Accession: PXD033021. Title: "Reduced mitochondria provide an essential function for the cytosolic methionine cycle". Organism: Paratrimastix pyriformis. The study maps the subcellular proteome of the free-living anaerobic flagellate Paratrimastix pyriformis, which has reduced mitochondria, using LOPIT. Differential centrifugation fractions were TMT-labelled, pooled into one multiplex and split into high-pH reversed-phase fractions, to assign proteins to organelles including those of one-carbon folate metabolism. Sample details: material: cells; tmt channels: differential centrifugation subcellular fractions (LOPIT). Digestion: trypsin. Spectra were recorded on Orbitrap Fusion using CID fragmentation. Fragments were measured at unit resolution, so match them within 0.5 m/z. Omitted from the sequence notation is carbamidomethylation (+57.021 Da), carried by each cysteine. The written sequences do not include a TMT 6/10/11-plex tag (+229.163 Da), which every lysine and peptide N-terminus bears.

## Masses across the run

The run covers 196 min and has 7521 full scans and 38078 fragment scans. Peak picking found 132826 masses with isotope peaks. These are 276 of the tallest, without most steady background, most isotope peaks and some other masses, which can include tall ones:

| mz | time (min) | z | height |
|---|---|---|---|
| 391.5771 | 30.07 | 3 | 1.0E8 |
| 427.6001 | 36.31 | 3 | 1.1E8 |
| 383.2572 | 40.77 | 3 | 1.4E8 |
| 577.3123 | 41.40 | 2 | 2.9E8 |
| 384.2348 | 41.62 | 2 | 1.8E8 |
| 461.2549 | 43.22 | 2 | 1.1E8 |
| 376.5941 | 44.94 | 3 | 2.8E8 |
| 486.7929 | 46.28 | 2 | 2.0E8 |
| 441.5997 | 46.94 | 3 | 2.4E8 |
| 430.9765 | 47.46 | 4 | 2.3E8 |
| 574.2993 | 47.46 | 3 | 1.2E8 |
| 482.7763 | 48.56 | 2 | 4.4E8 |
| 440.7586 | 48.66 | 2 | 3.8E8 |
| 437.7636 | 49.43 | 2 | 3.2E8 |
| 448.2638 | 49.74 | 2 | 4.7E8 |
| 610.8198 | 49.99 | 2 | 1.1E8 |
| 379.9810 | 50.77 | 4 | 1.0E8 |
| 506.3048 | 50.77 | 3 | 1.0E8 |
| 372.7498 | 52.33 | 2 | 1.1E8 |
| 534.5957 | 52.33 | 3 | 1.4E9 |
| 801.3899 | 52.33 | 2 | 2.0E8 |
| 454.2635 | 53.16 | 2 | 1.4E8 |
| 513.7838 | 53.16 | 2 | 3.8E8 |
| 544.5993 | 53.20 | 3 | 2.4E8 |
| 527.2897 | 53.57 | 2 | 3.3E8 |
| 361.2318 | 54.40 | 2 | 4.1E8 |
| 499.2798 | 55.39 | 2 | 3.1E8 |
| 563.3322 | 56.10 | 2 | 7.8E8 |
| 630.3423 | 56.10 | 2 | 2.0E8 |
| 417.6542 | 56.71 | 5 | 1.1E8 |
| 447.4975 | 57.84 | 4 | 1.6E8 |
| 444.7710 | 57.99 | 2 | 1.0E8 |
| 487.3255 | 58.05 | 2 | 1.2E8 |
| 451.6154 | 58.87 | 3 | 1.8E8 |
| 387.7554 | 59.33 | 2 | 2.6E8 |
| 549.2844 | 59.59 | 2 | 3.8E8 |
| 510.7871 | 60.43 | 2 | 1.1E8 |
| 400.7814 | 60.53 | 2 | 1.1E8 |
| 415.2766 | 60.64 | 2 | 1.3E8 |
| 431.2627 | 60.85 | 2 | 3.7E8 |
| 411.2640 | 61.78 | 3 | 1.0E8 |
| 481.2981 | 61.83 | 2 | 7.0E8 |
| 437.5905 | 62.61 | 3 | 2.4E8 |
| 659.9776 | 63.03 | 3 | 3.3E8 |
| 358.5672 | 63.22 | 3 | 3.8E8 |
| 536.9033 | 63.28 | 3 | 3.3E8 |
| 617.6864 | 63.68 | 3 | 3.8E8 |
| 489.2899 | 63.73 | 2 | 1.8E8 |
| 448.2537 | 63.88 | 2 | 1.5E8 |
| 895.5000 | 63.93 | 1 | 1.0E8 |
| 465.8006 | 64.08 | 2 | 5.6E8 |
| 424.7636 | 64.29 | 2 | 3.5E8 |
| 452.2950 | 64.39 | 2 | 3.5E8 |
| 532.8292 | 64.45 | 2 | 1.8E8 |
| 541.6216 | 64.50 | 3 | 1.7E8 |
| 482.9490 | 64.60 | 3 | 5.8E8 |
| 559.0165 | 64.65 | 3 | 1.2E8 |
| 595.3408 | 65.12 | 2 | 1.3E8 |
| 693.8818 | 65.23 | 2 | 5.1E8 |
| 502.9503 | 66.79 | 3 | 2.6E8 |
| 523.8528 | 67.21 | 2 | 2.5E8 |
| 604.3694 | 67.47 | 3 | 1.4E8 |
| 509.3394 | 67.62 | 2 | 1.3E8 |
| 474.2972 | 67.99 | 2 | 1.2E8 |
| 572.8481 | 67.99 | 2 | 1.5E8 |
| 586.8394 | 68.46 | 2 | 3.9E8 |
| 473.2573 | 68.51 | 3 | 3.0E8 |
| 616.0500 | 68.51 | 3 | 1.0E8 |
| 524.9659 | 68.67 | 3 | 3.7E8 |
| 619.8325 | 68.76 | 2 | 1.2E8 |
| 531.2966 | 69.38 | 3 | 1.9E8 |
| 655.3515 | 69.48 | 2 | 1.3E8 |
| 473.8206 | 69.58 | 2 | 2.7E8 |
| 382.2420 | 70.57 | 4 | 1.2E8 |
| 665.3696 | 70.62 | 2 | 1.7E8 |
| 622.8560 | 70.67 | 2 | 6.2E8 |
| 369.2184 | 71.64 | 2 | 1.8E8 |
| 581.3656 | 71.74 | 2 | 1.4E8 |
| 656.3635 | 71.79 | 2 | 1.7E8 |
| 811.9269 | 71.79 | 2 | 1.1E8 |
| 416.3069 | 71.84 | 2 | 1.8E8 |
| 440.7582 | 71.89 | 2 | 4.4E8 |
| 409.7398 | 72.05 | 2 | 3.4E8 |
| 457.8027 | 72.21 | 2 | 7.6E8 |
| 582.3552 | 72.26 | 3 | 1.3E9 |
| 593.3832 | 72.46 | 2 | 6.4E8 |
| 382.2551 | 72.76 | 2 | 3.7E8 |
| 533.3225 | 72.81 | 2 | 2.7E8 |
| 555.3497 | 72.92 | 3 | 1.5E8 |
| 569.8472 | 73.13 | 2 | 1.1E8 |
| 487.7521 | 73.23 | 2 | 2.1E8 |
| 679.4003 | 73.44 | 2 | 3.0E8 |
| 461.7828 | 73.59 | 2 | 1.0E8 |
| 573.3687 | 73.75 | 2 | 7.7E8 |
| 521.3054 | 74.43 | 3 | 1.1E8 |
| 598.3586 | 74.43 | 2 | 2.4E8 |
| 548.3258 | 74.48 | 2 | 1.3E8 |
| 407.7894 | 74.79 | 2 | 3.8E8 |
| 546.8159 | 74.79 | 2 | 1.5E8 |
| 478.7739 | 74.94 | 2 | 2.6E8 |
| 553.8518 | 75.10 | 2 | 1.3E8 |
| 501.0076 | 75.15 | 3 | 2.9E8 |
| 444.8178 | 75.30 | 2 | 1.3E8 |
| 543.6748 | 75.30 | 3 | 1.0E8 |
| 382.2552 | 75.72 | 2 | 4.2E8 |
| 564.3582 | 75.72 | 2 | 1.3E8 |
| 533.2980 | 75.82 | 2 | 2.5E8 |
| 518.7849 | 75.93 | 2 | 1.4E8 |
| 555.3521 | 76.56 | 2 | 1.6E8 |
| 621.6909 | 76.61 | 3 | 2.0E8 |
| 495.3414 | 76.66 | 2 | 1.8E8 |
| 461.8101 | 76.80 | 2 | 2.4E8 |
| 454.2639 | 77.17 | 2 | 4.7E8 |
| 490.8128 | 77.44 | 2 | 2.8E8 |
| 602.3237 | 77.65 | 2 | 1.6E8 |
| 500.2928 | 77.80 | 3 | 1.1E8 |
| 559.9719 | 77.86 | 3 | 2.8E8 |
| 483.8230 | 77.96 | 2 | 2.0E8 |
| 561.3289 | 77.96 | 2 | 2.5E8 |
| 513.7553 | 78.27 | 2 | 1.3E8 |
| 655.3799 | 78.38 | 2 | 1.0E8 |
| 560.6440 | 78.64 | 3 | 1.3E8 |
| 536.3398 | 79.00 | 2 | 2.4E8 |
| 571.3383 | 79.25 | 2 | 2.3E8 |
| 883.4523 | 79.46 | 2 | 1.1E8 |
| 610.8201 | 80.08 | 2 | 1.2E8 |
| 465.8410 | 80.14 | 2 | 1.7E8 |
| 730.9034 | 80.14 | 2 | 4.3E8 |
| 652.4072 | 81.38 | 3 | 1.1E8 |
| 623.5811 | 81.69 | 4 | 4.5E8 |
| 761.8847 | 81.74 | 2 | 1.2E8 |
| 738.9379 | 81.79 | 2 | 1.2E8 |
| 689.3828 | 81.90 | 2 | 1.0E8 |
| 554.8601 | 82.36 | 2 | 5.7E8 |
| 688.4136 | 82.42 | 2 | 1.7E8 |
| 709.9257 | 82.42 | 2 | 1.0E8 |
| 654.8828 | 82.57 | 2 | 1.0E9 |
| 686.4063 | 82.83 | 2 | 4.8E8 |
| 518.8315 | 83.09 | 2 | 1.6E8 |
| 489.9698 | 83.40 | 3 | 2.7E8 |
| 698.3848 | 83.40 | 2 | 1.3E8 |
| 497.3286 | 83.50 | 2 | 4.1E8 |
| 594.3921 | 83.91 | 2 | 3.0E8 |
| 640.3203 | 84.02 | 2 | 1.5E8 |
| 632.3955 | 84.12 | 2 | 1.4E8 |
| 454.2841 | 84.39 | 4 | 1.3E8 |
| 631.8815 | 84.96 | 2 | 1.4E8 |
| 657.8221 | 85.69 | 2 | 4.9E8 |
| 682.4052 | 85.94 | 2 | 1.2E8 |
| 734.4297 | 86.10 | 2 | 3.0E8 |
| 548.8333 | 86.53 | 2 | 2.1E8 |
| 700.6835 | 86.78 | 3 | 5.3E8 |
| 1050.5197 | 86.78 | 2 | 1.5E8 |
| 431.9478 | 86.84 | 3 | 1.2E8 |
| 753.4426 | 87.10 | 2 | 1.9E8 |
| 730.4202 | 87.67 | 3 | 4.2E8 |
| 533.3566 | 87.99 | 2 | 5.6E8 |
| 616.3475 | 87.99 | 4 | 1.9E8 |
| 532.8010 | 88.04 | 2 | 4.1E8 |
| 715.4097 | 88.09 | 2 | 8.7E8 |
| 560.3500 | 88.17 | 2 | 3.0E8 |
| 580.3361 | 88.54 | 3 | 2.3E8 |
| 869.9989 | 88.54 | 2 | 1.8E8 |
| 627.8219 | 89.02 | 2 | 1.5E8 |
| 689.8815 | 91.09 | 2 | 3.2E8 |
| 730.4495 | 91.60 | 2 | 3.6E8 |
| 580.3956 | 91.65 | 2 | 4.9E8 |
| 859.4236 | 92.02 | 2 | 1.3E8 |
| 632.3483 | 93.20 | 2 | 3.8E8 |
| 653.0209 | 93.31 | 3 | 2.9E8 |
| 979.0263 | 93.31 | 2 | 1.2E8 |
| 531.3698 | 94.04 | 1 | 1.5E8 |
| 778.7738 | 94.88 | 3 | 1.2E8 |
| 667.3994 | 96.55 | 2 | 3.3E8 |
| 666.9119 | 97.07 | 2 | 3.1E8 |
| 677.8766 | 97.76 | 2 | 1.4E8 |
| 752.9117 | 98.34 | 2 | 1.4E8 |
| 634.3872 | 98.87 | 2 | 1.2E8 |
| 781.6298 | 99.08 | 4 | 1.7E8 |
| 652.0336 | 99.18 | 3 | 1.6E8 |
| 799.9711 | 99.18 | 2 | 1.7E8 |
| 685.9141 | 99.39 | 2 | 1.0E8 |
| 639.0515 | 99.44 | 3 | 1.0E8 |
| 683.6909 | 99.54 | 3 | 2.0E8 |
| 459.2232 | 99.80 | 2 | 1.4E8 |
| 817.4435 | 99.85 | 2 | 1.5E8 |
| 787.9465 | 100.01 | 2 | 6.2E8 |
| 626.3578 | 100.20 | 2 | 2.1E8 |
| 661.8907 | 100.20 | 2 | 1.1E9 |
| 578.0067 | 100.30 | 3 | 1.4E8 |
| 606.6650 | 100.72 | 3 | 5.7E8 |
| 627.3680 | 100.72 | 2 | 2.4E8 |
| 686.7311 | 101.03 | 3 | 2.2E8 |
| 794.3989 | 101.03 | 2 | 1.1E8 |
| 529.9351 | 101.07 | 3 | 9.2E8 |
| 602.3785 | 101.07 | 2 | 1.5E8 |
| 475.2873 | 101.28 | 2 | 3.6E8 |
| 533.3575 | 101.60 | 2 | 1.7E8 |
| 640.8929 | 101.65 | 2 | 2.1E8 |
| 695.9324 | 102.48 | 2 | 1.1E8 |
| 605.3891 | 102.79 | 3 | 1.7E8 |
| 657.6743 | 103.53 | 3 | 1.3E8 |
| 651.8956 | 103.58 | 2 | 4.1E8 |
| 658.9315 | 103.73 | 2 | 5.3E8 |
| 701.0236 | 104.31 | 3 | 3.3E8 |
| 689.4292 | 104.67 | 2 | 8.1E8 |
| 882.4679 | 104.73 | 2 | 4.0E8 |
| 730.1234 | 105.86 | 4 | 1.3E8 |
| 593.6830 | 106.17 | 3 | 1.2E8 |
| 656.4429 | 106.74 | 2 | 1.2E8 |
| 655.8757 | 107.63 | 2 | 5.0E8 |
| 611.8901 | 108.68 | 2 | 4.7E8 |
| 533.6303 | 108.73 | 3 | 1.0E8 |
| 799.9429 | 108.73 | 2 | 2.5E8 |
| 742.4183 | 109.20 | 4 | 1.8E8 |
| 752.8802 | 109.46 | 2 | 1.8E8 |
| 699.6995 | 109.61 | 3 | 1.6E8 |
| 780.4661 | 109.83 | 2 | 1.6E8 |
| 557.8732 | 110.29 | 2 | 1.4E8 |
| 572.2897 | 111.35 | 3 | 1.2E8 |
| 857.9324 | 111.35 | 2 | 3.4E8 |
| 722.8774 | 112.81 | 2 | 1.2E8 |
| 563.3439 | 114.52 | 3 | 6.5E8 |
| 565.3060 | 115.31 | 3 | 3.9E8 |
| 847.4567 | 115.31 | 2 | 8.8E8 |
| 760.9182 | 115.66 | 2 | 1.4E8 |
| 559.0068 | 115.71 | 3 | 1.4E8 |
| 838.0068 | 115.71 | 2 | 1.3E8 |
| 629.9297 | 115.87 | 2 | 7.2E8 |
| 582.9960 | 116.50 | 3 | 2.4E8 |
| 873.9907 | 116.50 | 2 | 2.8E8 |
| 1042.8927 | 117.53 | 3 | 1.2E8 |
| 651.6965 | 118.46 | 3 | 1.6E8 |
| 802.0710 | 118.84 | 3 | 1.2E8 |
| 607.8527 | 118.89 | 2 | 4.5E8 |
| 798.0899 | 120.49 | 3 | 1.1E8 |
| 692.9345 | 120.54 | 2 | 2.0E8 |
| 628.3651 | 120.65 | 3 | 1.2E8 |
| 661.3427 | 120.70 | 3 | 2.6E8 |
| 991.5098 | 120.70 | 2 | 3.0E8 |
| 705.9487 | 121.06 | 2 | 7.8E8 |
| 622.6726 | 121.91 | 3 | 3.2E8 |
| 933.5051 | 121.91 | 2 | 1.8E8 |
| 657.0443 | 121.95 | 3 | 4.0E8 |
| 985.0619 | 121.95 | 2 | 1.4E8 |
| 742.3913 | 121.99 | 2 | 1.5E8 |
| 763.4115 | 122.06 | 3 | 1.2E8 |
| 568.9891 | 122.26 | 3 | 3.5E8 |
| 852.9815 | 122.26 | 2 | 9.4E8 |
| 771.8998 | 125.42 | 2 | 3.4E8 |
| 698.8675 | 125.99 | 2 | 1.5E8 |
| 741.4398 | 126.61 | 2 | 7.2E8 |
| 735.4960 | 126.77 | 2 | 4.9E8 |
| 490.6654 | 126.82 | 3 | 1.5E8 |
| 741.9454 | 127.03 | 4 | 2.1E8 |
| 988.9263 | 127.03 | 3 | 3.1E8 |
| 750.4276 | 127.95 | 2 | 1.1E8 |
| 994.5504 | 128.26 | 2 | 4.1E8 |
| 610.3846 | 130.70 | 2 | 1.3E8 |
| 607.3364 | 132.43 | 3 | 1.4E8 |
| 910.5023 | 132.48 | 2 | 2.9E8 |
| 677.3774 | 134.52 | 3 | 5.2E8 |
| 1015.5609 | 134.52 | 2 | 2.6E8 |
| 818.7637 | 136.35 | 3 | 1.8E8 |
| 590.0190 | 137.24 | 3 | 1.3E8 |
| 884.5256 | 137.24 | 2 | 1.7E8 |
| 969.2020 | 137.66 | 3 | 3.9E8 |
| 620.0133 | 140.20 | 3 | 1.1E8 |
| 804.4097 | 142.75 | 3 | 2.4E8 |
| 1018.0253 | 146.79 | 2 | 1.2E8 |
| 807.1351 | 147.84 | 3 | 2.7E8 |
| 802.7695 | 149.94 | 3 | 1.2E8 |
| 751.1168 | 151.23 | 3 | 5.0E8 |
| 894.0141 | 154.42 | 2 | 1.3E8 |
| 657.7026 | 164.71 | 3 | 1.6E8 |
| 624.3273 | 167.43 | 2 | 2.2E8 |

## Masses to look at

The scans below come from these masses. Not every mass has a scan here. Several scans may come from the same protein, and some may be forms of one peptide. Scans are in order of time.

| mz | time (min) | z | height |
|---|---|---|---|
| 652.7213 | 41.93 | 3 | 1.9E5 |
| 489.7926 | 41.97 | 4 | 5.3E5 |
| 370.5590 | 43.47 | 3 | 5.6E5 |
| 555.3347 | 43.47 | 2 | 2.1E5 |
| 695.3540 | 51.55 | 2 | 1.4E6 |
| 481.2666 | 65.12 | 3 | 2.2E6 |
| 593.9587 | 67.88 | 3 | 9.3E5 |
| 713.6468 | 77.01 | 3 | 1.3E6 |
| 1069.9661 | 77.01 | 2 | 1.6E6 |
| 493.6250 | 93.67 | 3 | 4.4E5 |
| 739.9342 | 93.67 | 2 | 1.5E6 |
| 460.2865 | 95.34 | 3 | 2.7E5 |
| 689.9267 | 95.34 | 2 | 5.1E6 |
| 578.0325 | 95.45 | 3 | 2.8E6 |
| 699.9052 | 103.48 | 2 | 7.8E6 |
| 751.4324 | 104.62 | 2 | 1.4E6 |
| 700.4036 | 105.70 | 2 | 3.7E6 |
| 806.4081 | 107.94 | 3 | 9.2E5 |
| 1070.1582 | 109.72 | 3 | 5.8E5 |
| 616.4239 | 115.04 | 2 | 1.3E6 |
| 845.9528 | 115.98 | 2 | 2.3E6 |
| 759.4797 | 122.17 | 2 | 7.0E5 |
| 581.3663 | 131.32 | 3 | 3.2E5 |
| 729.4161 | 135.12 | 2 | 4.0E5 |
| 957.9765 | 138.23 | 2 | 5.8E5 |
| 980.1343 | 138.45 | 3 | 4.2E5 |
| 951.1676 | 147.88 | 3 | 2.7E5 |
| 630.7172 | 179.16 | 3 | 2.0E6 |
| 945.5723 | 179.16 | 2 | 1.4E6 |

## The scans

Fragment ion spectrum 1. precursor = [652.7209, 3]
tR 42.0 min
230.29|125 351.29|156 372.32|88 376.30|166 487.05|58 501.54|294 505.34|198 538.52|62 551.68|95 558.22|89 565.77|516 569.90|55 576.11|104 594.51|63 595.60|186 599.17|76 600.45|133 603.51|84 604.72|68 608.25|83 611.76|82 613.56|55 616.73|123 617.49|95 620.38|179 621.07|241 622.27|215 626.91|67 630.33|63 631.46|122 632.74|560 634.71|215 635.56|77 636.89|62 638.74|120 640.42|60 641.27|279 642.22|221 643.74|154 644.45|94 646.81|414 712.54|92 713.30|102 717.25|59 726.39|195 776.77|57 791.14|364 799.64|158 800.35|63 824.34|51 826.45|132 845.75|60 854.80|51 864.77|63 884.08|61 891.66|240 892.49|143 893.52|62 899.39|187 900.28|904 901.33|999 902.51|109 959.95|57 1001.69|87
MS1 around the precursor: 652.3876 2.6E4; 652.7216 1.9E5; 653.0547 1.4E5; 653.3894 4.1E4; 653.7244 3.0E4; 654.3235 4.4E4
Rank 1: KREEELAHEK (confidence 99%)
Annotated peaks:
  372.32 b2^2+
  376.30 y1
  501.54 b4^2+
  505.34 y2
  565.77 b5^2+
  646.81 precursor-18^3+
  713.30 y4
  726.39 b8^2+ or b2-17
  791.14 b9^2+
  826.45 y5
  1001.69 b4

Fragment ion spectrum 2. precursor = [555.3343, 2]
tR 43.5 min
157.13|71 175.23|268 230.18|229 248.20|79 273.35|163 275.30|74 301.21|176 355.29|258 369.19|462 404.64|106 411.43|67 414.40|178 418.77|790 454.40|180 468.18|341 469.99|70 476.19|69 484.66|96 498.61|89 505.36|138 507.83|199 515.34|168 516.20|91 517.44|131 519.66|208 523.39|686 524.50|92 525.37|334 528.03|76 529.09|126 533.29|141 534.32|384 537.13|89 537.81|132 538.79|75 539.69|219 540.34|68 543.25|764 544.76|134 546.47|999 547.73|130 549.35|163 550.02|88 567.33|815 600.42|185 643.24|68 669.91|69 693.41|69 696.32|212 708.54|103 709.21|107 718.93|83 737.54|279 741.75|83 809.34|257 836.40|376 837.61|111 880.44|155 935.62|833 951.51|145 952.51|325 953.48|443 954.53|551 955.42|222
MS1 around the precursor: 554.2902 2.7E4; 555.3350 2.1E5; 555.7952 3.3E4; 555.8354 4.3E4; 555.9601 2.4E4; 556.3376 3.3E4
Rank 1: ALEGHVVR (confidence 99%)
Annotated peaks:
  157.13 y1-18
  175.23 y1
  273.35 a1
  301.21 b1
  355.29 y3-18
  369.19 b5^2+
  414.40 b2
  418.77 b6^2+
  468.18 b7^2+
  515.34 a3
  525.37 b3-18
  543.25 b3
  546.47 precursor-18^2+
  567.33 y5
  600.42 b4
  696.32 y6
  737.54 b5
  809.34 y7
  836.40 b6
  935.62 b7

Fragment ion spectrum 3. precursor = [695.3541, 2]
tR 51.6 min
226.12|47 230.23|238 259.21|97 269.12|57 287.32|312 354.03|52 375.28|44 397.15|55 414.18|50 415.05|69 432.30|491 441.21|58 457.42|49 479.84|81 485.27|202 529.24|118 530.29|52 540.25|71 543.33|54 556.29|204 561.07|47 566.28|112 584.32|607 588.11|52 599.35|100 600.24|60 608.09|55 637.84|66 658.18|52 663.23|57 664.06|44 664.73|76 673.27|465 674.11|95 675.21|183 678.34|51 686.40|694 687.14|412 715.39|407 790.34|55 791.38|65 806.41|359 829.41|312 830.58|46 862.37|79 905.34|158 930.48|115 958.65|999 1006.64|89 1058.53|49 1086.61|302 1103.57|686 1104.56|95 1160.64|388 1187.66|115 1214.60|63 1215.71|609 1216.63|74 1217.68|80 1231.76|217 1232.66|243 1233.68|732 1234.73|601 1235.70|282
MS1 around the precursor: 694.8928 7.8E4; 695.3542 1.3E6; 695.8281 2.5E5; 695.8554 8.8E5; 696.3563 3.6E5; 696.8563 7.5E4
Rank 1: GPTVMNEQER (confidence 99%)
Annotated peaks:
  259.21 a1
  287.32 b1
  414.18 y3-18
  432.30 y3
  457.42 a3
  485.27 b3
  556.29 a4
  566.28 b4-18
  584.32 b4
  658.18 y5-17
  675.21 y5
  686.40 precursor-18^2+
  715.39 b5
  806.41 y6
  829.41 b6
  830.58 b6 13C
  905.34 y7
  930.48 a7
  958.65 b7
  1006.64 y8
  1058.53 a8
  1086.61 b8
  1103.57 y9
  1104.56 y9 13C
  1187.66 a9
  1215.71 b9
  1216.63 b9 13C

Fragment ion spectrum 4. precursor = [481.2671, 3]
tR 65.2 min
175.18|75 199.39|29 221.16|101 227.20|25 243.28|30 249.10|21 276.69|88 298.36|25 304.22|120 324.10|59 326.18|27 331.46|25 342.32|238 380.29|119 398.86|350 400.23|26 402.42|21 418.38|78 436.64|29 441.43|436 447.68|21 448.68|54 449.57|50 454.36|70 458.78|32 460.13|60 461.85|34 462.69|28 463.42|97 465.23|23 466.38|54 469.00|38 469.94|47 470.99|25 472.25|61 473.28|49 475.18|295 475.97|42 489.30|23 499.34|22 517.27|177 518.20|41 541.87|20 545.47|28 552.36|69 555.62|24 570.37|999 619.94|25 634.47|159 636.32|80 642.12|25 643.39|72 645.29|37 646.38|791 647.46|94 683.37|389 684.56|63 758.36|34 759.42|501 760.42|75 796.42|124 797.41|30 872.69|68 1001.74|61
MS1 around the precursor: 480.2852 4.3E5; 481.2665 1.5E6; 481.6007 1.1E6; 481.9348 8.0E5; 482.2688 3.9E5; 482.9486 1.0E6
Rank 1: TSVELLEHER (confidence 99%)
Annotated peaks:
  175.18 y1
  221.16 y3^2+
  304.22 y2
  342.32 y5^2+ or y8^3+
  380.29 b5^2+
  398.86 y6^2+
  418.38 b2
  441.43 y3
  463.42 y7^2+
  489.30 a3
  499.34 b3-18
  517.27 b3
  518.20 b3 13C
  552.36 y4-18
  570.37 y4
  634.47 b9^2+
  646.38 b4
  647.46 b4 13C
  683.37 y5
  684.56 y5 13C
  759.42 b5
  760.42 b5 13C
  796.42 y6
  797.41 y6 13C
  872.69 b6
  1001.74 b7

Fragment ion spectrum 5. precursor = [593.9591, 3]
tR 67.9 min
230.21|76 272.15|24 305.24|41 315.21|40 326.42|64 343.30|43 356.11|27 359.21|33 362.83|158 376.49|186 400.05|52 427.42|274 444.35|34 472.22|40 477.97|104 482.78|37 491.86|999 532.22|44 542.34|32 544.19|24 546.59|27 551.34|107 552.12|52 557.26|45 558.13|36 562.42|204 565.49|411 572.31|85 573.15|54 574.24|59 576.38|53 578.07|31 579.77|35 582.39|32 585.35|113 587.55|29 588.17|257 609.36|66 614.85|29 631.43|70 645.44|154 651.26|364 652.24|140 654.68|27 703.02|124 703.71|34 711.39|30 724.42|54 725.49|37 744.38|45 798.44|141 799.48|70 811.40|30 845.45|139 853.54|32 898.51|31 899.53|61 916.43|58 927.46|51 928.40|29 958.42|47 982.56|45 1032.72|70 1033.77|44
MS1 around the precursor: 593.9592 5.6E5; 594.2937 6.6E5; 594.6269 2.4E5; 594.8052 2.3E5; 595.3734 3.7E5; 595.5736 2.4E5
Rank 1: ELHDEEFCDK (confidence 99%)
Annotated peaks:
  359.21 b1
  362.83 b4^2+
  376.49 y1
  427.42 b5^2+
  444.35 a2
  472.22 b2
  491.86 b6^2+
  565.49 b7^2+
  588.17 precursor-18^3+
  609.36 b3
  645.44 b8^2+
  651.26 y3
  652.24 y3 13C
  703.02 b9^2+
  711.39 y9^2+
  724.42 b4
  798.44 y4
  799.48 y4 13C
  853.54 b5
  927.46 y5
  928.40 y5 13C
  982.56 b6

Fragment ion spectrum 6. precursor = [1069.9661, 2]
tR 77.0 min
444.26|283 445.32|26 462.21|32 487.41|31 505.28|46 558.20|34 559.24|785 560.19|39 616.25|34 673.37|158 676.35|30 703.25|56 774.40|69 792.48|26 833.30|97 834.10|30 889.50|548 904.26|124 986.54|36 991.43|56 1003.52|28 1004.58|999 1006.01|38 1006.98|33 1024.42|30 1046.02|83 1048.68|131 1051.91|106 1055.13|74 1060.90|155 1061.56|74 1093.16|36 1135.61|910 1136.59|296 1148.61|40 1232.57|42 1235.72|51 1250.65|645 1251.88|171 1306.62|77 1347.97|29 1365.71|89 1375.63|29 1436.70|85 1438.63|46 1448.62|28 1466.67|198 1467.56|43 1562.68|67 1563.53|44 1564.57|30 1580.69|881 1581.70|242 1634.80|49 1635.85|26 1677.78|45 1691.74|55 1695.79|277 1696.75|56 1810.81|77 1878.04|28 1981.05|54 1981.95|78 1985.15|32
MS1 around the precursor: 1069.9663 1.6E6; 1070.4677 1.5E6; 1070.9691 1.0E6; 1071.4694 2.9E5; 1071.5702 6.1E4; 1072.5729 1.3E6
Rank 1: VDDGSADDSGSACPAGWSR (confidence 99%)
Annotated peaks:
  444.26 b2
  445.32 b2 13C
  505.28 y4
  559.24 b3
  560.19 b3 13C
  616.25 b4
  673.37 y6
  774.40 b6
  833.30 y7
  889.50 b7
  986.54 b8-18
  991.43 y9
  1004.58 b8
  1048.68 y10
  1060.90 precursor-18^2+
  1135.61 y11
  1136.59 y11 13C
  1148.61 b10
  1232.57 y12-18
  1235.72 b11
  1250.65 y12
  1306.62 b12
  1365.71 y13
  1436.70 y14
  1438.63 a13
  1448.62 b13-18
  1466.67 b13
  1467.56 b13 13C
  1562.68 y16-18
  1563.53 y16-18 13C
  1580.69 y16
  1581.70 y16 13C
  1634.80 b15
  1635.85 b15 13C
  1677.78 y17-18
  1691.74 b16
  1695.79 y17
  1696.75 y17 13C
  1810.81 y18

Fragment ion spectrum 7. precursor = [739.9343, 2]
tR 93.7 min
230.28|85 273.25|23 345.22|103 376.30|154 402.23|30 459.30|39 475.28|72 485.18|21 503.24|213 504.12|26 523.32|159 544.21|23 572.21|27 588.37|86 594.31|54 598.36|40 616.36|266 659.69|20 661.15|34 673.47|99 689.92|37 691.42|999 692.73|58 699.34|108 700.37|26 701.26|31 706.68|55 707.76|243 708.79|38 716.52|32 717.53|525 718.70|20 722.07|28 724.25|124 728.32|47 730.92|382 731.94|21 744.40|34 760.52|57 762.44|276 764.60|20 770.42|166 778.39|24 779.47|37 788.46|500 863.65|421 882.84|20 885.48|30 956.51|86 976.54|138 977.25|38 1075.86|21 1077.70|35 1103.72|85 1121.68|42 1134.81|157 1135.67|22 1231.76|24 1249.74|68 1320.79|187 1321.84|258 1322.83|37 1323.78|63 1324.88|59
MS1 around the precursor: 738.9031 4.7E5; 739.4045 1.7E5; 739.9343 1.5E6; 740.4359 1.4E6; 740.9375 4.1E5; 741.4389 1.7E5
Rank 1: DGTITAPAFK (confidence 99%)
Annotated peaks:
  345.22 b1
  376.30 y1
  402.23 b2
  475.28 a3
  485.18 b3-18
  503.24 b3
  504.12 b3 13C
  523.32 y2
  588.37 a4
  594.31 y3
  598.36 b4-18
  616.36 b4
  673.47 y4-18
  691.42 y4
  699.34 b5-18
  700.37 b5-18 13C
  717.53 b5
  718.70 b5 13C
  730.92 precursor-18^2+
  760.52 a6
  762.44 y5
  770.42 b6-18
  788.46 b6
  863.65 y6
  885.48 b7
  956.51 b8
  976.54 y7
  1077.70 y8
  1103.72 b9
  1134.81 y9
  1135.67 y9 13C

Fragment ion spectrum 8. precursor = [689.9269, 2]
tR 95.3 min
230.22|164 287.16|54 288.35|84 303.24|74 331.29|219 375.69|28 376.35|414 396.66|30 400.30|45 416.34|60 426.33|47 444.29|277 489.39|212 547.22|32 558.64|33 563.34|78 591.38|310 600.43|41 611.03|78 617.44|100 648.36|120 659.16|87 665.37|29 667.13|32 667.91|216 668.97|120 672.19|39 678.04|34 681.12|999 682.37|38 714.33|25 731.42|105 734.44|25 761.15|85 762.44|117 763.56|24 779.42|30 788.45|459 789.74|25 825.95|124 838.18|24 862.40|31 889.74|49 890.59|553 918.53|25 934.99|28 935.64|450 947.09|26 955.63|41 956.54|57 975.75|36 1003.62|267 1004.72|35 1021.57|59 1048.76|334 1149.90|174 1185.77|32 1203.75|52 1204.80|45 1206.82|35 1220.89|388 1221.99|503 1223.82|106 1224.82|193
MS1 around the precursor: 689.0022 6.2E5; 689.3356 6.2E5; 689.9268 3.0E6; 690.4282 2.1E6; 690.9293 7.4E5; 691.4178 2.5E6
Rank 1: TLFGNQIK (confidence 99%)
Annotated peaks:
  303.24 a1
  331.29 b1
  376.35 y1
  416.34 a2
  426.33 b2-18
  444.29 b2
  489.39 y2
  563.34 a3
  591.38 b3
  600.43 y3-17
  617.44 y3
  648.36 b4
  681.12 precursor-18^2+
  731.42 y4
  734.44 a5
  762.44 b5
  763.56 b5 13C
  788.45 y5
  890.59 b6
  918.53 y6-17
  935.64 y6
  1003.62 b7
  1004.72 b7 13C
  1048.76 y7

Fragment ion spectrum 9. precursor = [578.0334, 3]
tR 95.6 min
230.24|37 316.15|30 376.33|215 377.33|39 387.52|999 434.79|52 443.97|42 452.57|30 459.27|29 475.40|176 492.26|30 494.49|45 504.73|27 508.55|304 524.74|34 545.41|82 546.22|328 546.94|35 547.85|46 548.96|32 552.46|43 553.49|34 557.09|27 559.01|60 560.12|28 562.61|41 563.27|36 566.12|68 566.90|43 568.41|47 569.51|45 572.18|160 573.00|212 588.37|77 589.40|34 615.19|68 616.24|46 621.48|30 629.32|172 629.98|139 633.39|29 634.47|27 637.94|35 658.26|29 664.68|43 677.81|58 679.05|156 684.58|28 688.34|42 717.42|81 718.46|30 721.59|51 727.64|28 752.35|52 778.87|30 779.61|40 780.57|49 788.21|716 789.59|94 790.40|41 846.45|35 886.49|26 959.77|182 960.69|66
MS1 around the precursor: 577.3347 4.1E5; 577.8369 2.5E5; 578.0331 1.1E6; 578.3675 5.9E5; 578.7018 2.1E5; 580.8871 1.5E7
Rank 1: KADLEELVK (confidence 99%)
Annotated peaks:
  376.33 y1
  377.33 y1 13C
  387.52 b3^2+
  475.40 y2
  508.55 b5^2+
  572.18 precursor-18^3+
  573.00 b6^2+
  588.37 y3
  589.40 y3 13C
  629.32 b7^2+
  679.05 b8^2+
  717.42 y4
  718.46 y4 13C
  846.45 y5
  886.49 b4
  959.77 y6
  960.69 y6 13C

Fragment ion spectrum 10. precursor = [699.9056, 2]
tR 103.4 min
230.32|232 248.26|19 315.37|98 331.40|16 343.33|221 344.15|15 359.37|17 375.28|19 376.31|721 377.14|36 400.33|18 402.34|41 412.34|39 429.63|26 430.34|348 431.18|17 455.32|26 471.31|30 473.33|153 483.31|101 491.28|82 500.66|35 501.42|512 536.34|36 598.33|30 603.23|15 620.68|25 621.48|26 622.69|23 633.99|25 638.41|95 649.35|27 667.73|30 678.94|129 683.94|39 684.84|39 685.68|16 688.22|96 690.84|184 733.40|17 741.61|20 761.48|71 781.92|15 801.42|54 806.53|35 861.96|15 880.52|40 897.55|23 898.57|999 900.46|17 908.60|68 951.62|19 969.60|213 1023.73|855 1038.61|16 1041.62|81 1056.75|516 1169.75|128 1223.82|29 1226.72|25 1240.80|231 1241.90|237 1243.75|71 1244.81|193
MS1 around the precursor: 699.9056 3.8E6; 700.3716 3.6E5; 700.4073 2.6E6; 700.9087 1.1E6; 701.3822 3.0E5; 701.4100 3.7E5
Rank 1: LSAPYFDK (confidence 99%)
Annotated peaks:
  315.37 a1
  343.33 b1
  376.31 y1
  377.14 y1 13C
  402.34 a2
  412.34 b2-18
  430.34 b2
  431.18 b2 13C
  473.33 a3 or y2-18
  483.31 b3-18
  491.28 y2
  501.42 b3
  598.33 b4
  621.48 y3-17
  638.41 y3
  690.84 precursor-18^2+
  761.48 b5
  801.42 y4
  880.52 y5-18
  898.57 y5
  908.60 b6
  951.62 y6-18
  969.60 y6
  1023.73 b7
  1038.61 y7-18
  1056.75 y7

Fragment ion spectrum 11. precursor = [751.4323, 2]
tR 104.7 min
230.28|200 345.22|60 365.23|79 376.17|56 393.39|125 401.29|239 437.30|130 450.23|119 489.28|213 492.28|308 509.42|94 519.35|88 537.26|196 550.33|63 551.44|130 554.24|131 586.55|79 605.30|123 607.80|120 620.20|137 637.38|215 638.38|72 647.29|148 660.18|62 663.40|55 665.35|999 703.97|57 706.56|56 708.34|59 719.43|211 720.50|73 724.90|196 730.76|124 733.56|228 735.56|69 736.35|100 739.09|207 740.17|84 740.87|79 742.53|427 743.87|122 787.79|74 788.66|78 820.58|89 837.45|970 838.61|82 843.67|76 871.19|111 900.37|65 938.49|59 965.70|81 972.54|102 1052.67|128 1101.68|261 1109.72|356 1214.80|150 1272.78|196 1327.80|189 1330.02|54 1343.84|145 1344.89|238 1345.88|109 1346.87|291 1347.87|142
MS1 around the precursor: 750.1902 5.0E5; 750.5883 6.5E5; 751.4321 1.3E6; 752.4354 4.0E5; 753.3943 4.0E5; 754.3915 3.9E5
Rank 1: YGSQPPLELIR (confidence 99%)
Annotated peaks:
  365.23 a1
  393.39 b1
  401.29 y3
  450.23 b2
  509.42 a3
  519.35 b3-18
  537.26 b3
  637.38 a4
  647.29 b4-18
  665.35 b4
  742.53 precursor-18^2+
  820.58 y7-17
  837.45 y7
  838.61 y7 13C
  965.70 y8
  972.54 b7
  1052.67 y9
  1101.68 b8
  1109.72 y10
  1214.80 b9
  1327.80 b10

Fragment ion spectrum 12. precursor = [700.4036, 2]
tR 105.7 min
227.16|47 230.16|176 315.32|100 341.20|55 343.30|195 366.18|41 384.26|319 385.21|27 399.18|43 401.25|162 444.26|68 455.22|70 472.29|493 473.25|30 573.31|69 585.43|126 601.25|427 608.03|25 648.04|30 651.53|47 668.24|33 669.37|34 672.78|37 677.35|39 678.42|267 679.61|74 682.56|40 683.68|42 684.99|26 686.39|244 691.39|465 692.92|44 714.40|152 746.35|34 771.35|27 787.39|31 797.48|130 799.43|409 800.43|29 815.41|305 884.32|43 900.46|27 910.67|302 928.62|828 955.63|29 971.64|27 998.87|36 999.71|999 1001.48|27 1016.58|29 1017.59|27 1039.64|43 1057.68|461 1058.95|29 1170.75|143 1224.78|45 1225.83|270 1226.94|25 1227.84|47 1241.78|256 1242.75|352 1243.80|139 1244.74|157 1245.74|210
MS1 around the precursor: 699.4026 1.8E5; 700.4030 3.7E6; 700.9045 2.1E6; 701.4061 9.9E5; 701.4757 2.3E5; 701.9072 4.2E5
Rank 1: LEELTLAPER (confidence 99%)
Annotated peaks:
  315.32 a1
  343.30 b1
  384.26 y3-17
  385.21 y3-17 13C
  401.25 y3
  444.26 a2
  472.29 y4 or b2
  573.31 a3
  585.43 y5
  601.25 b3
  669.37 y6-17
  686.39 y6
  691.39 precursor-18^2+
  714.40 b4
  797.48 b5-18
  799.43 y7
  800.43 y7 13C
  815.41 b5
  910.67 b6-18
  928.62 y8 or b6
  971.64 a7
  999.71 b7
  1039.64 y9-18
  1057.68 y9
  1225.83 b9
  1226.94 b9 13C

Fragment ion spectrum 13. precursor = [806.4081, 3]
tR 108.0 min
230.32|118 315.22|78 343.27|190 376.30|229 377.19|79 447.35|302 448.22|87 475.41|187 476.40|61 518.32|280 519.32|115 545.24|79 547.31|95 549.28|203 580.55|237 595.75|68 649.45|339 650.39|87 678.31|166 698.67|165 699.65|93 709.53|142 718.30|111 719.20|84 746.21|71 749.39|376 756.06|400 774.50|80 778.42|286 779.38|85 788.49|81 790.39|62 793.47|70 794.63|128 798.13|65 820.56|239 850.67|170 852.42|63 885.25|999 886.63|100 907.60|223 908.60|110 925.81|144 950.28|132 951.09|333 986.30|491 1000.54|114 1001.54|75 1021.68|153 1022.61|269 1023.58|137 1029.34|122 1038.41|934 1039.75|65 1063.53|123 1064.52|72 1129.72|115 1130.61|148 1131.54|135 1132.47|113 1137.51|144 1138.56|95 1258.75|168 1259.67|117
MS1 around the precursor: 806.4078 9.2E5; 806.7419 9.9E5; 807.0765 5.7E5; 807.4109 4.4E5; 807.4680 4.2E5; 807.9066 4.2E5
Rank 1: IPQFGLDEEHDEEMAAK (confidence 99%)
Annotated peaks:
  315.22 a1
  343.27 b1
  376.30 y1
  377.19 y1 13C
  447.35 y2
  448.22 y2 13C
  518.32 y3
  519.32 y3 13C
  580.55 y8^2+
  649.45 y4
  650.39 y4 13C
  698.67 b10^2+
  709.53 y10^2+
  756.06 b11^2+
  778.42 y5
  779.38 y5 13C
  820.56 b12^2+
  885.25 b13^2+
  907.60 y6
  908.60 y6 13C
  925.81 y14^2+
  986.30 b15^2+
  1000.54 b7
  1001.54 b7 13C
  1021.68 b16^2+
  1022.61 y7
  1023.58 y7 13C
  1038.41 y16^2+
  1129.72 b8
  1258.75 b9
  1259.67 b9 13C

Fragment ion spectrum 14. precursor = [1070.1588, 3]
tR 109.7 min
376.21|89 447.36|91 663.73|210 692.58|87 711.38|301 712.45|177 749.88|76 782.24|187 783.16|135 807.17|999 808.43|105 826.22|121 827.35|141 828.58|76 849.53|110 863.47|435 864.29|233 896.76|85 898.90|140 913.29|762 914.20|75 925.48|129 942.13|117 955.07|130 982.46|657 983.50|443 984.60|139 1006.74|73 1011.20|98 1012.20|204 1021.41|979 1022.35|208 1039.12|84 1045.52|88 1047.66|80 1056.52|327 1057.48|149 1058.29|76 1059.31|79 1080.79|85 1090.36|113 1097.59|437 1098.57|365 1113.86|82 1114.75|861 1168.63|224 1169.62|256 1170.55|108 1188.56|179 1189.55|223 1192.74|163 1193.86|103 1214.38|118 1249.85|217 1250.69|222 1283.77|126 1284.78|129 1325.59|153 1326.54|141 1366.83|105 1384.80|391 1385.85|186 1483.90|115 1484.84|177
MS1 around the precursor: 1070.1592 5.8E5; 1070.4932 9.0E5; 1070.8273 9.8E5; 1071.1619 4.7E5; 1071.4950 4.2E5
Rank 1: YNCDFCVHGDDIVTDAN[Deamidated]GVDTYAK (confidence 98%)
Annotated peaks:
  376.21 y1
  447.36 y2
  711.38 y4
  712.45 y4 13C
  782.24 b4
  807.17 b11^2+
  808.43 y5-18
  863.47 b12^2+
  913.29 b13^2+
  925.48 y6
  982.46 y7
  983.50 y7 13C
  1011.20 y17^2+
  1012.20 b15-18^2+
  1021.41 b15^2+
  1047.66 b16-18^2+
  1056.52 b16^2+
  1097.59 y8
  1098.57 y8 13C
  1113.86 b17^2+
  1168.63 y9
  1188.56 b7
  1214.38 y20^2+
  1249.85 b20^2+
  1283.77 y10
  1325.59 b8
  1326.54 b8 13C
  1384.80 y11
  1385.85 y11 13C
  1483.90 y12

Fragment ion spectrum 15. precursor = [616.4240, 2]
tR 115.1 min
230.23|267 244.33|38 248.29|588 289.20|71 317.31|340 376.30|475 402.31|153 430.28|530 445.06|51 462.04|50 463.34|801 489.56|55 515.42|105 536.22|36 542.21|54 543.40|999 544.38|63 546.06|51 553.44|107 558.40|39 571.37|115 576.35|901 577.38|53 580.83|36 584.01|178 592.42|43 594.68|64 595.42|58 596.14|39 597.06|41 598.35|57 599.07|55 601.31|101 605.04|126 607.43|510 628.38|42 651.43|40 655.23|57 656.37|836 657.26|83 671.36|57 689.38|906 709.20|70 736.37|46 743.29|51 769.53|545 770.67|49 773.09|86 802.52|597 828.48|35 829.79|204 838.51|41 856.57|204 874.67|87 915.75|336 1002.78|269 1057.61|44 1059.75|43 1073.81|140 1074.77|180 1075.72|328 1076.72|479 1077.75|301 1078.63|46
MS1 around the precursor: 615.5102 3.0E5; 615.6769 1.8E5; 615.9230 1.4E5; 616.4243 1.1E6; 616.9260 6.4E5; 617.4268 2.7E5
Rank 1: SLLLLSK (confidence 95%)
Annotated peaks:
  289.20 a1
  317.31 b1
  376.30 y1
  402.31 a2
  430.28 b2
  463.34 y2
  515.42 a3
  543.40 b3
  544.38 b3 13C
  558.40 y3-18
  576.35 y3
  577.38 y3 13C
  607.43 precursor-18^2+
  656.37 b4
  657.26 b4 13C
  671.36 y4-18
  689.38 y4
  769.53 b5
  770.67 b5 13C
  802.52 y5
  838.51 b6-18
  856.57 b6
  915.75 y6

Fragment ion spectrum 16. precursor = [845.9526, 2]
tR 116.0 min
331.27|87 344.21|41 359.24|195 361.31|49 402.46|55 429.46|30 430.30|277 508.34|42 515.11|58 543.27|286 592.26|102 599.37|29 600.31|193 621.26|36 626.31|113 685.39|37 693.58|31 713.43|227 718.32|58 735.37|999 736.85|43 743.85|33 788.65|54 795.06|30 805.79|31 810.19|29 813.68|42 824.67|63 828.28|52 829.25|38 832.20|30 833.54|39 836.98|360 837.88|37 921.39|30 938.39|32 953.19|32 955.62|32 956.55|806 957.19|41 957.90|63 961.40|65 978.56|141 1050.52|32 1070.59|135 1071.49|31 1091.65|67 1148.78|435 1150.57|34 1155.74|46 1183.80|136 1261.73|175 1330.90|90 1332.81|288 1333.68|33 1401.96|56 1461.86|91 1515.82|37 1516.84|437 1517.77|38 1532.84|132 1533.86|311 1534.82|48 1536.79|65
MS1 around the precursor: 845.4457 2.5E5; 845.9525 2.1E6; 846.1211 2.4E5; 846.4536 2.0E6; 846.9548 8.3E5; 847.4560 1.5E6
Rank 1: EALGLQDNLFADR (confidence 99%)
Annotated peaks:
  331.27 a1
  344.21 y3-17
  359.24 b1
  361.31 y3
  402.46 a2
  430.30 b2
  508.34 y4
  543.27 b3
  600.31 b4
  621.26 y5
  685.39 a5
  713.43 b5
  718.32 y6-17
  735.37 y6
  824.67 b6-17
  833.54 y7-17
  836.98 precursor-18^2+
  956.55 b7
  961.40 y8-17
  978.56 y8
  1070.59 b8
  1071.49 b8 13C
  1091.65 y9
  1148.78 y10
  1155.74 a9
  1183.80 b9
  1261.73 y11
  1330.90 b10
  1332.81 y12
  1333.68 y12 13C
  1401.96 b11
  1516.84 b12
  1517.77 b12 13C

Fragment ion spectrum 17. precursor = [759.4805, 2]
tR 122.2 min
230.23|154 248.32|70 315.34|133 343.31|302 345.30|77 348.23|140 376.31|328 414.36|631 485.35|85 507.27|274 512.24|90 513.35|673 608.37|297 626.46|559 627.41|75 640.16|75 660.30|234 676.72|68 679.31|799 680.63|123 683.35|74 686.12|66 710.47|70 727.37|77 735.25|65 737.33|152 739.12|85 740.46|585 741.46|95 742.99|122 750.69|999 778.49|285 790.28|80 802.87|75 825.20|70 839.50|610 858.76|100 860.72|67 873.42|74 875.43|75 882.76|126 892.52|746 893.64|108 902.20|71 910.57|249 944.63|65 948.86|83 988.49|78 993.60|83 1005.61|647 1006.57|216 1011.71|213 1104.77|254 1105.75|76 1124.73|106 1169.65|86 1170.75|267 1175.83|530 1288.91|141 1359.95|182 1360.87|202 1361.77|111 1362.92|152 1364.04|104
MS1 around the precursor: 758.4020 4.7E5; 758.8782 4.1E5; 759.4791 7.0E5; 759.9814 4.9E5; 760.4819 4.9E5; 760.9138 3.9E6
Rank 1: LAVLNVATMK (confidence 99%)
Annotated peaks:
  315.34 a1
  343.31 b1
  376.31 y1
  414.36 b2
  485.35 a3
  507.27 y2
  513.35 b3
  608.37 y3
  626.46 b4
  627.41 b4 13C
  679.31 y4
  740.46 b5
  741.46 b5 13C
  750.69 precursor-18^2+
  778.49 y5
  839.50 b6
  875.43 y6-17
  892.52 y6
  893.64 y6 13C
  910.57 b7
  988.49 y7-17
  993.60 b8-18
  1005.61 y7
  1006.57 y7 13C
  1011.71 b8
  1104.77 y8
  1105.75 y8 13C
  1124.73 b9-18
  1175.83 y9

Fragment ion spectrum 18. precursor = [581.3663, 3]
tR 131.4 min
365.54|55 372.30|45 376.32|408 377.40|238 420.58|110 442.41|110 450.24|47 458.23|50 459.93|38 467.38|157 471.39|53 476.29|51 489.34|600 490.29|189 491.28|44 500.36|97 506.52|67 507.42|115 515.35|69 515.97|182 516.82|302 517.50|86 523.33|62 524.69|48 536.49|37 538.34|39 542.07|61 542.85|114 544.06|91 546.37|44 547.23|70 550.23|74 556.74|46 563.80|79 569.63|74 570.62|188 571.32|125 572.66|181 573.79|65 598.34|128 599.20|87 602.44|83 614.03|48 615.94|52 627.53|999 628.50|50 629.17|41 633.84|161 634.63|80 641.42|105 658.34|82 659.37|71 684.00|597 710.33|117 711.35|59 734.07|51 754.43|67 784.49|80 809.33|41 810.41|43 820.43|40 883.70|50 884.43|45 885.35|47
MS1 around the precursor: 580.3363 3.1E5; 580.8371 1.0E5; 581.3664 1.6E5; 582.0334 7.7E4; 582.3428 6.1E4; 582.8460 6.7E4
Rank 1: QLAVLEEQILK (confidence 99%)
Annotated peaks:
  376.32 y1
  442.41 b6^2+
  489.34 y2
  490.29 y2 13C
  571.32 b8^2+
  602.44 y3
  627.53 b9^2+
  641.42 b4
  684.00 b10^2+
  754.43 b5

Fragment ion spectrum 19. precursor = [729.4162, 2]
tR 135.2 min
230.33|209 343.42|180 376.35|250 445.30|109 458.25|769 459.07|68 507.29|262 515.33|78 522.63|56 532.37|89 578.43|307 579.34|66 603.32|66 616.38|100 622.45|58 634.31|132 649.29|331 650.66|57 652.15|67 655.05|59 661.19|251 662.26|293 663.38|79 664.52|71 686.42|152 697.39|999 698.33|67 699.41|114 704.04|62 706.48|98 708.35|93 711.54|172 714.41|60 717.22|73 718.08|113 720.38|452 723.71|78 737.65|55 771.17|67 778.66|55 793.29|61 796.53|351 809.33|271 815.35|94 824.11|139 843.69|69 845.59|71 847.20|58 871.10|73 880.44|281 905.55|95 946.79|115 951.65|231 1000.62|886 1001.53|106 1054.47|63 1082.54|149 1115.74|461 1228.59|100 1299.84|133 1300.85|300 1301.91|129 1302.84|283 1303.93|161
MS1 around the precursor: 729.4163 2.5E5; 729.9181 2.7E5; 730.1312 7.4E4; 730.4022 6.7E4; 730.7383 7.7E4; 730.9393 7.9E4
Rank 1: IDGFFAAMK (confidence 99%)
Annotated peaks:
  343.42 b1
  376.35 y1
  458.25 b2
  459.07 b2 13C
  507.29 y2
  515.33 b3
  578.43 y3
  579.34 y3 13C
  649.29 y4
  662.26 b4
  663.38 b4 13C
  720.38 precursor-18^2+
  796.53 y5
  809.33 b5
  880.44 b6
  951.65 b7
  1000.62 y7
  1001.53 y7 13C
  1082.54 b8
  1115.74 y8

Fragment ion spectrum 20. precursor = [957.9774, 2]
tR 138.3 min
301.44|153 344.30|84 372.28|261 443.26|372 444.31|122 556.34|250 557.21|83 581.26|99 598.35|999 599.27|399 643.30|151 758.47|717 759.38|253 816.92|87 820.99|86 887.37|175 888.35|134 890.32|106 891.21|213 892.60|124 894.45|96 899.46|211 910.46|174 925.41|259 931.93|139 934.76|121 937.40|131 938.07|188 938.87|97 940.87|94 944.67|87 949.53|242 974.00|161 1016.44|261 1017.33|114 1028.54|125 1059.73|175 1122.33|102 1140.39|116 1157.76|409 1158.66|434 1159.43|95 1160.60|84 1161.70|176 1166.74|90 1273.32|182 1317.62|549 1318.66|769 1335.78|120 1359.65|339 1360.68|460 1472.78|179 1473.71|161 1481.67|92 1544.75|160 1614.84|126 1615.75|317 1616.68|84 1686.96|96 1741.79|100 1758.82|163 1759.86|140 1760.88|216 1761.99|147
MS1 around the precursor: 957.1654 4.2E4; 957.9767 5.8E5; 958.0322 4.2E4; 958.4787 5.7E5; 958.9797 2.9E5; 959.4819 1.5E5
Rank 1: AAAISDEEWDYFLR (confidence 99%)
Annotated peaks:
  344.30 a2
  372.28 b2
  443.26 b3
  444.31 b3 13C
  556.34 b4
  557.21 b4 13C
  581.26 y4-17
  598.35 y4
  599.27 y4 13C
  643.30 b5
  758.47 b6
  759.38 b6 13C
  887.37 b7
  899.46 y6
  1016.44 b8
  1017.33 b8 13C
  1028.54 y7
  1157.76 y8
  1317.62 b10
  1359.65 y10
  1472.78 y11
  1473.71 y11 13C
  1614.84 y13

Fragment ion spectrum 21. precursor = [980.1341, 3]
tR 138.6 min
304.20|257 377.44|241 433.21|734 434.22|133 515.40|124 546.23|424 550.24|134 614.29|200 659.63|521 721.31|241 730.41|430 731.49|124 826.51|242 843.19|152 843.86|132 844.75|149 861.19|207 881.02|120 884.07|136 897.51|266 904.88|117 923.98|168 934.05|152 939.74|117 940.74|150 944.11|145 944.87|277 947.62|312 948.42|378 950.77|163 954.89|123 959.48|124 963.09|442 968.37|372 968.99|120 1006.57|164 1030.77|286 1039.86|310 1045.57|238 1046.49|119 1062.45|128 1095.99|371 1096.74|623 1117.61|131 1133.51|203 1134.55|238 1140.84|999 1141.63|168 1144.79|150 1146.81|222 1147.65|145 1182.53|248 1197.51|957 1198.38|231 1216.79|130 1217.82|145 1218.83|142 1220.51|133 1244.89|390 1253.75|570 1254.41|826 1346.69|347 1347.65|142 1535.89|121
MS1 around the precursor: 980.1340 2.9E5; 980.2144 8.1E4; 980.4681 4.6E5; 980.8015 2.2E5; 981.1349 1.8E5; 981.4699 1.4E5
Rank 1: FPSCPEDASAEDGEATTTLALLEER (confidence 99%)
Annotated peaks:
  304.20 y2
  377.44 b1
  433.21 y3
  434.22 y3 13C
  546.23 y4
  659.63 y5
  721.31 b4
  730.41 y6
  731.49 y6 13C
  826.51 y7-17
  947.62 b16^2+ or b6
  1045.57 y9
  1046.49 y9 13C
  1062.45 b7
  1095.99 b19-18^2+
  1133.51 b8
  1140.84 b20^2+
  1146.81 y10
  1147.65 y10 13C
  1197.51 b21^2+
  1217.82 y11
  1220.51 b9
  1244.89 b22-18^2+
  1253.75 b22^2+
  1346.69 y12
  1347.65 y12 13C

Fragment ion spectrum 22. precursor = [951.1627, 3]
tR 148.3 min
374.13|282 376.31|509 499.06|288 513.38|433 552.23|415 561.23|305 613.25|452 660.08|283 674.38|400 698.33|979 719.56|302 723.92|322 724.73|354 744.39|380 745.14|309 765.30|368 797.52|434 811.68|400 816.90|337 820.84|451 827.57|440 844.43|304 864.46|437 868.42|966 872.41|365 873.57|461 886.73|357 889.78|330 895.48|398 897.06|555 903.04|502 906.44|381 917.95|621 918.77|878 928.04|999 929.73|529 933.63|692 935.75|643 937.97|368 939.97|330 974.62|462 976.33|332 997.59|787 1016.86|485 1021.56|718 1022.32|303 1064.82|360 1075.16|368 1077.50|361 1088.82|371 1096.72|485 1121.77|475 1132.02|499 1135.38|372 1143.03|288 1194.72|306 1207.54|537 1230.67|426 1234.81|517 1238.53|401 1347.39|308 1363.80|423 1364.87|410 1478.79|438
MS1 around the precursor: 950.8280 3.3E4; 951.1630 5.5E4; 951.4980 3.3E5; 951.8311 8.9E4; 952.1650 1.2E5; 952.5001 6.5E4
Rank 1: AAQIMETFLEDYNVEAVGQHK (confidence 99%)
Annotated peaks:
  376.31 y1
  499.06 y7^2+
  513.38 y2
  698.33 y4
  744.39 b5
  797.52 y5
  868.42 y6
  873.57 b6
  928.04 b14^2+
  939.97 y14^2+
  974.62 b7
  997.59 y7
  1077.50 b17^2+
  1096.72 y8
  1121.77 b8
  1234.81 b9
  1238.53 b20^2+
  1363.80 b10
  1364.87 b10 13C
  1478.79 b11

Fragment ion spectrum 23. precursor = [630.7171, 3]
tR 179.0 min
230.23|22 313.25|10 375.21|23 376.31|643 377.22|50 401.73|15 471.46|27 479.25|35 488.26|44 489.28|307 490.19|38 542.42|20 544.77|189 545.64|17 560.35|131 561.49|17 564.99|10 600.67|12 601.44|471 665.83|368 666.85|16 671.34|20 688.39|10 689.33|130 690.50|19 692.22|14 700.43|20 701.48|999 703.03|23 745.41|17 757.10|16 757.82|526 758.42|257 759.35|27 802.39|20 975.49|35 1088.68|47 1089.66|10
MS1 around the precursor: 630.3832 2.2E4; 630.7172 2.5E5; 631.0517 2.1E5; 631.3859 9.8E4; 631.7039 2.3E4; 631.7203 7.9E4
Rank 1: GPTLFTELIEALK (confidence 99%)
Annotated peaks:
  376.31 y1
  377.22 y1 13C
  471.46 y2-18
  479.25 b7-18^2+
  488.26 b7^2+
  489.28 y2
  490.19 y2 13C
  544.77 b8^2+
  560.35 y3
  561.49 y3 13C
  601.44 b9^2+
  665.83 b10^2+
  689.33 y4
  690.50 y4 13C
  701.48 b11^2+
  757.82 b12^2+
  975.49 b7
  1088.68 b8
  1089.66 b8 13C

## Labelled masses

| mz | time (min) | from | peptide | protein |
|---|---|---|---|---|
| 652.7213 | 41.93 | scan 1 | KREEELAHEK | Serine/arginine repetitive matrix protein 2 (A0ABQ8UJS0) |
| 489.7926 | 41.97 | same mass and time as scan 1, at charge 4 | KREEELAHEK | Serine/arginine repetitive matrix protein 2 (A0ABQ8UJS0) |
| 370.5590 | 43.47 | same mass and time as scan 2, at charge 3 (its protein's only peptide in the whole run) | ALEGHVVR | CDK5 regulatory subunit-associated protein (A0ABQ8UL81) (rests on one peptide) |
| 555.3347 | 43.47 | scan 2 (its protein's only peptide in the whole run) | ALEGHVVR | CDK5 regulatory subunit-associated protein (A0ABQ8UL81) (rests on one peptide) |
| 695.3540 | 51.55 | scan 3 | GPTVMNEQER | ethanolamine-phosphate cytidylyltransferase (A0ABQ8URJ4) |
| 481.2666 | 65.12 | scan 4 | TSVELLEHER | Serine/arginine repetitive matrix protein 2 (A0ABQ8UJS0) |
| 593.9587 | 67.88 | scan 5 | ELHDEEFCDK | LMBR1-like membrane protein (A0ABQ8US63) |
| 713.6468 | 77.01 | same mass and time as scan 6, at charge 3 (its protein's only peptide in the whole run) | VDDGSADDSGSACPAGWSR | Uncharacterized protein (A0ABQ8UQY1) (rests on one peptide) |
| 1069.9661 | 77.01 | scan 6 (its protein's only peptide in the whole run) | VDDGSADDSGSACPAGWSR | Uncharacterized protein (A0ABQ8UQY1) (rests on one peptide) |
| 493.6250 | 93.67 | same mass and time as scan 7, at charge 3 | DGTITAPAFK | Calcineurin B (A0ABQ8UNT1) |
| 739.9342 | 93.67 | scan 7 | DGTITAPAFK | Calcineurin B (A0ABQ8UNT1) |
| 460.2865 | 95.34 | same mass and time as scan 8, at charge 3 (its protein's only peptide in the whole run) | TLFGNQIK | LIMR family protein (A0ABQ8UXY3) (rests on one peptide) |
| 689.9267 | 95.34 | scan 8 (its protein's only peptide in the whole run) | TLFGNQIK | LIMR family protein (A0ABQ8UXY3) (rests on one peptide) |
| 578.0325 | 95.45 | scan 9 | KADLEELVK | Calcineurin B (A0ABQ8UNT1) |
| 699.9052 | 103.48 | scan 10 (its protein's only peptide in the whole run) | LSAPYFDK | Tail specific protease domain-containing protein (A0ABQ8UJB3) (rests on one peptide) |
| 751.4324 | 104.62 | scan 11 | YGSQPPLELIR | Dynein heavy chain 6 (A0ABQ8UIG7) |
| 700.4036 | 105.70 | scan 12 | LEELTLAPER | Uncharacterized protein (A0ABQ8UAP8) |
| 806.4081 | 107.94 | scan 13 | IPQFGLDEEHDEEMAAK | LMBR1-like membrane protein (A0ABQ8US63) |
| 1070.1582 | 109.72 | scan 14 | YNCDFCVHGDDIVTDAN[Deamidated]GVDTYAK | ethanolamine-phosphate cytidylyltransferase (A0ABQ8URJ4) |
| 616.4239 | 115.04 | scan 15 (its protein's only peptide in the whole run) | SLLLLSK | Ras-GAP domain-containing protein (A0ABQ8U2L4) (rests on one peptide) |
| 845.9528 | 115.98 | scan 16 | EALGLQDNLFADR | Calcineurin B (A0ABQ8UNT1) |
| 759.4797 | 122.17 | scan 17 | LAVLNVATMK | Uncharacterized protein (A0ABQ8UAP8) |
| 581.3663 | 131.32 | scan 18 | QLAVLEEQILK | Dynein heavy chain 6 (A0ABQ8UIG7) |
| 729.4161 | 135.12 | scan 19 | IDGFFAAMK | Dynein heavy chain 6 (A0ABQ8UIG7) |
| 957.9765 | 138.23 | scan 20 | AAAISDEEWDYFLR | Dynein heavy chain 6 (A0ABQ8UIG7) |
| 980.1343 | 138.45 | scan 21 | FPSCPEDASAEDGEATTTLALLEER | Dynein heavy chain 6 (A0ABQ8UIG7) |
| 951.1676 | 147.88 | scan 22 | AAQIMETFLEDYNVEAVGQHK | Dynein heavy chain 6 (A0ABQ8UIG7) |
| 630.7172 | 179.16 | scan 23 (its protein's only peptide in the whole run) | GPTLFTELIEALK | Uncharacterized protein (A0ABQ8UP75) (rests on one peptide) |
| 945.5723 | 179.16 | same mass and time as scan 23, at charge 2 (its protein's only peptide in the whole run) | GPTLFTELIEALK | Uncharacterized protein (A0ABQ8UP75) (rests on one peptide) |

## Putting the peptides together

- Scans 1 and 4: 2 peptides of Serine/arginine repetitive matrix protein 2 (PAPYR_6153, A0ABQ8UJS0). These scans cover residues 52-61 and 236-245 of its 335 residues.
- Scans 3 and 14: 2 peptides of ethanolamine-phosphate cytidylyltransferase (PAPYR_1898, A0ABQ8URJ4). These scans cover residues 56-65 and 94-117 of its 414 residues.
- Scans 5 and 13: 2 peptides of LMBR1-like membrane protein (PAPYR_1670, A0ABQ8US63). These scans cover residues 72-81 and 665-681 of its 813 residues.
- Scans 7, 9 and 16: 3 peptides of Calcineurin B (PAPYR_3529, A0ABQ8UNT1). These scans cover residues 110-118 and 141-163 of its 296 residues.
- Scans 11, 18, 19, 20, 21 and 22: 6 peptides of Dynein heavy chain 6 (PAPYR_5075, A0ABQ8UIG7). These scans cover residues 613-637, 814-822, 2344-2354, 2569-2589, 3455-3465 and 3585-3598 of its 4464 residues.
- Scans 12 and 17: 2 peptides of Uncharacterized protein (PAPYR_8413, A0ABQ8UAP8). These scans cover residues 128-137 and 434-443 of its 760 residues.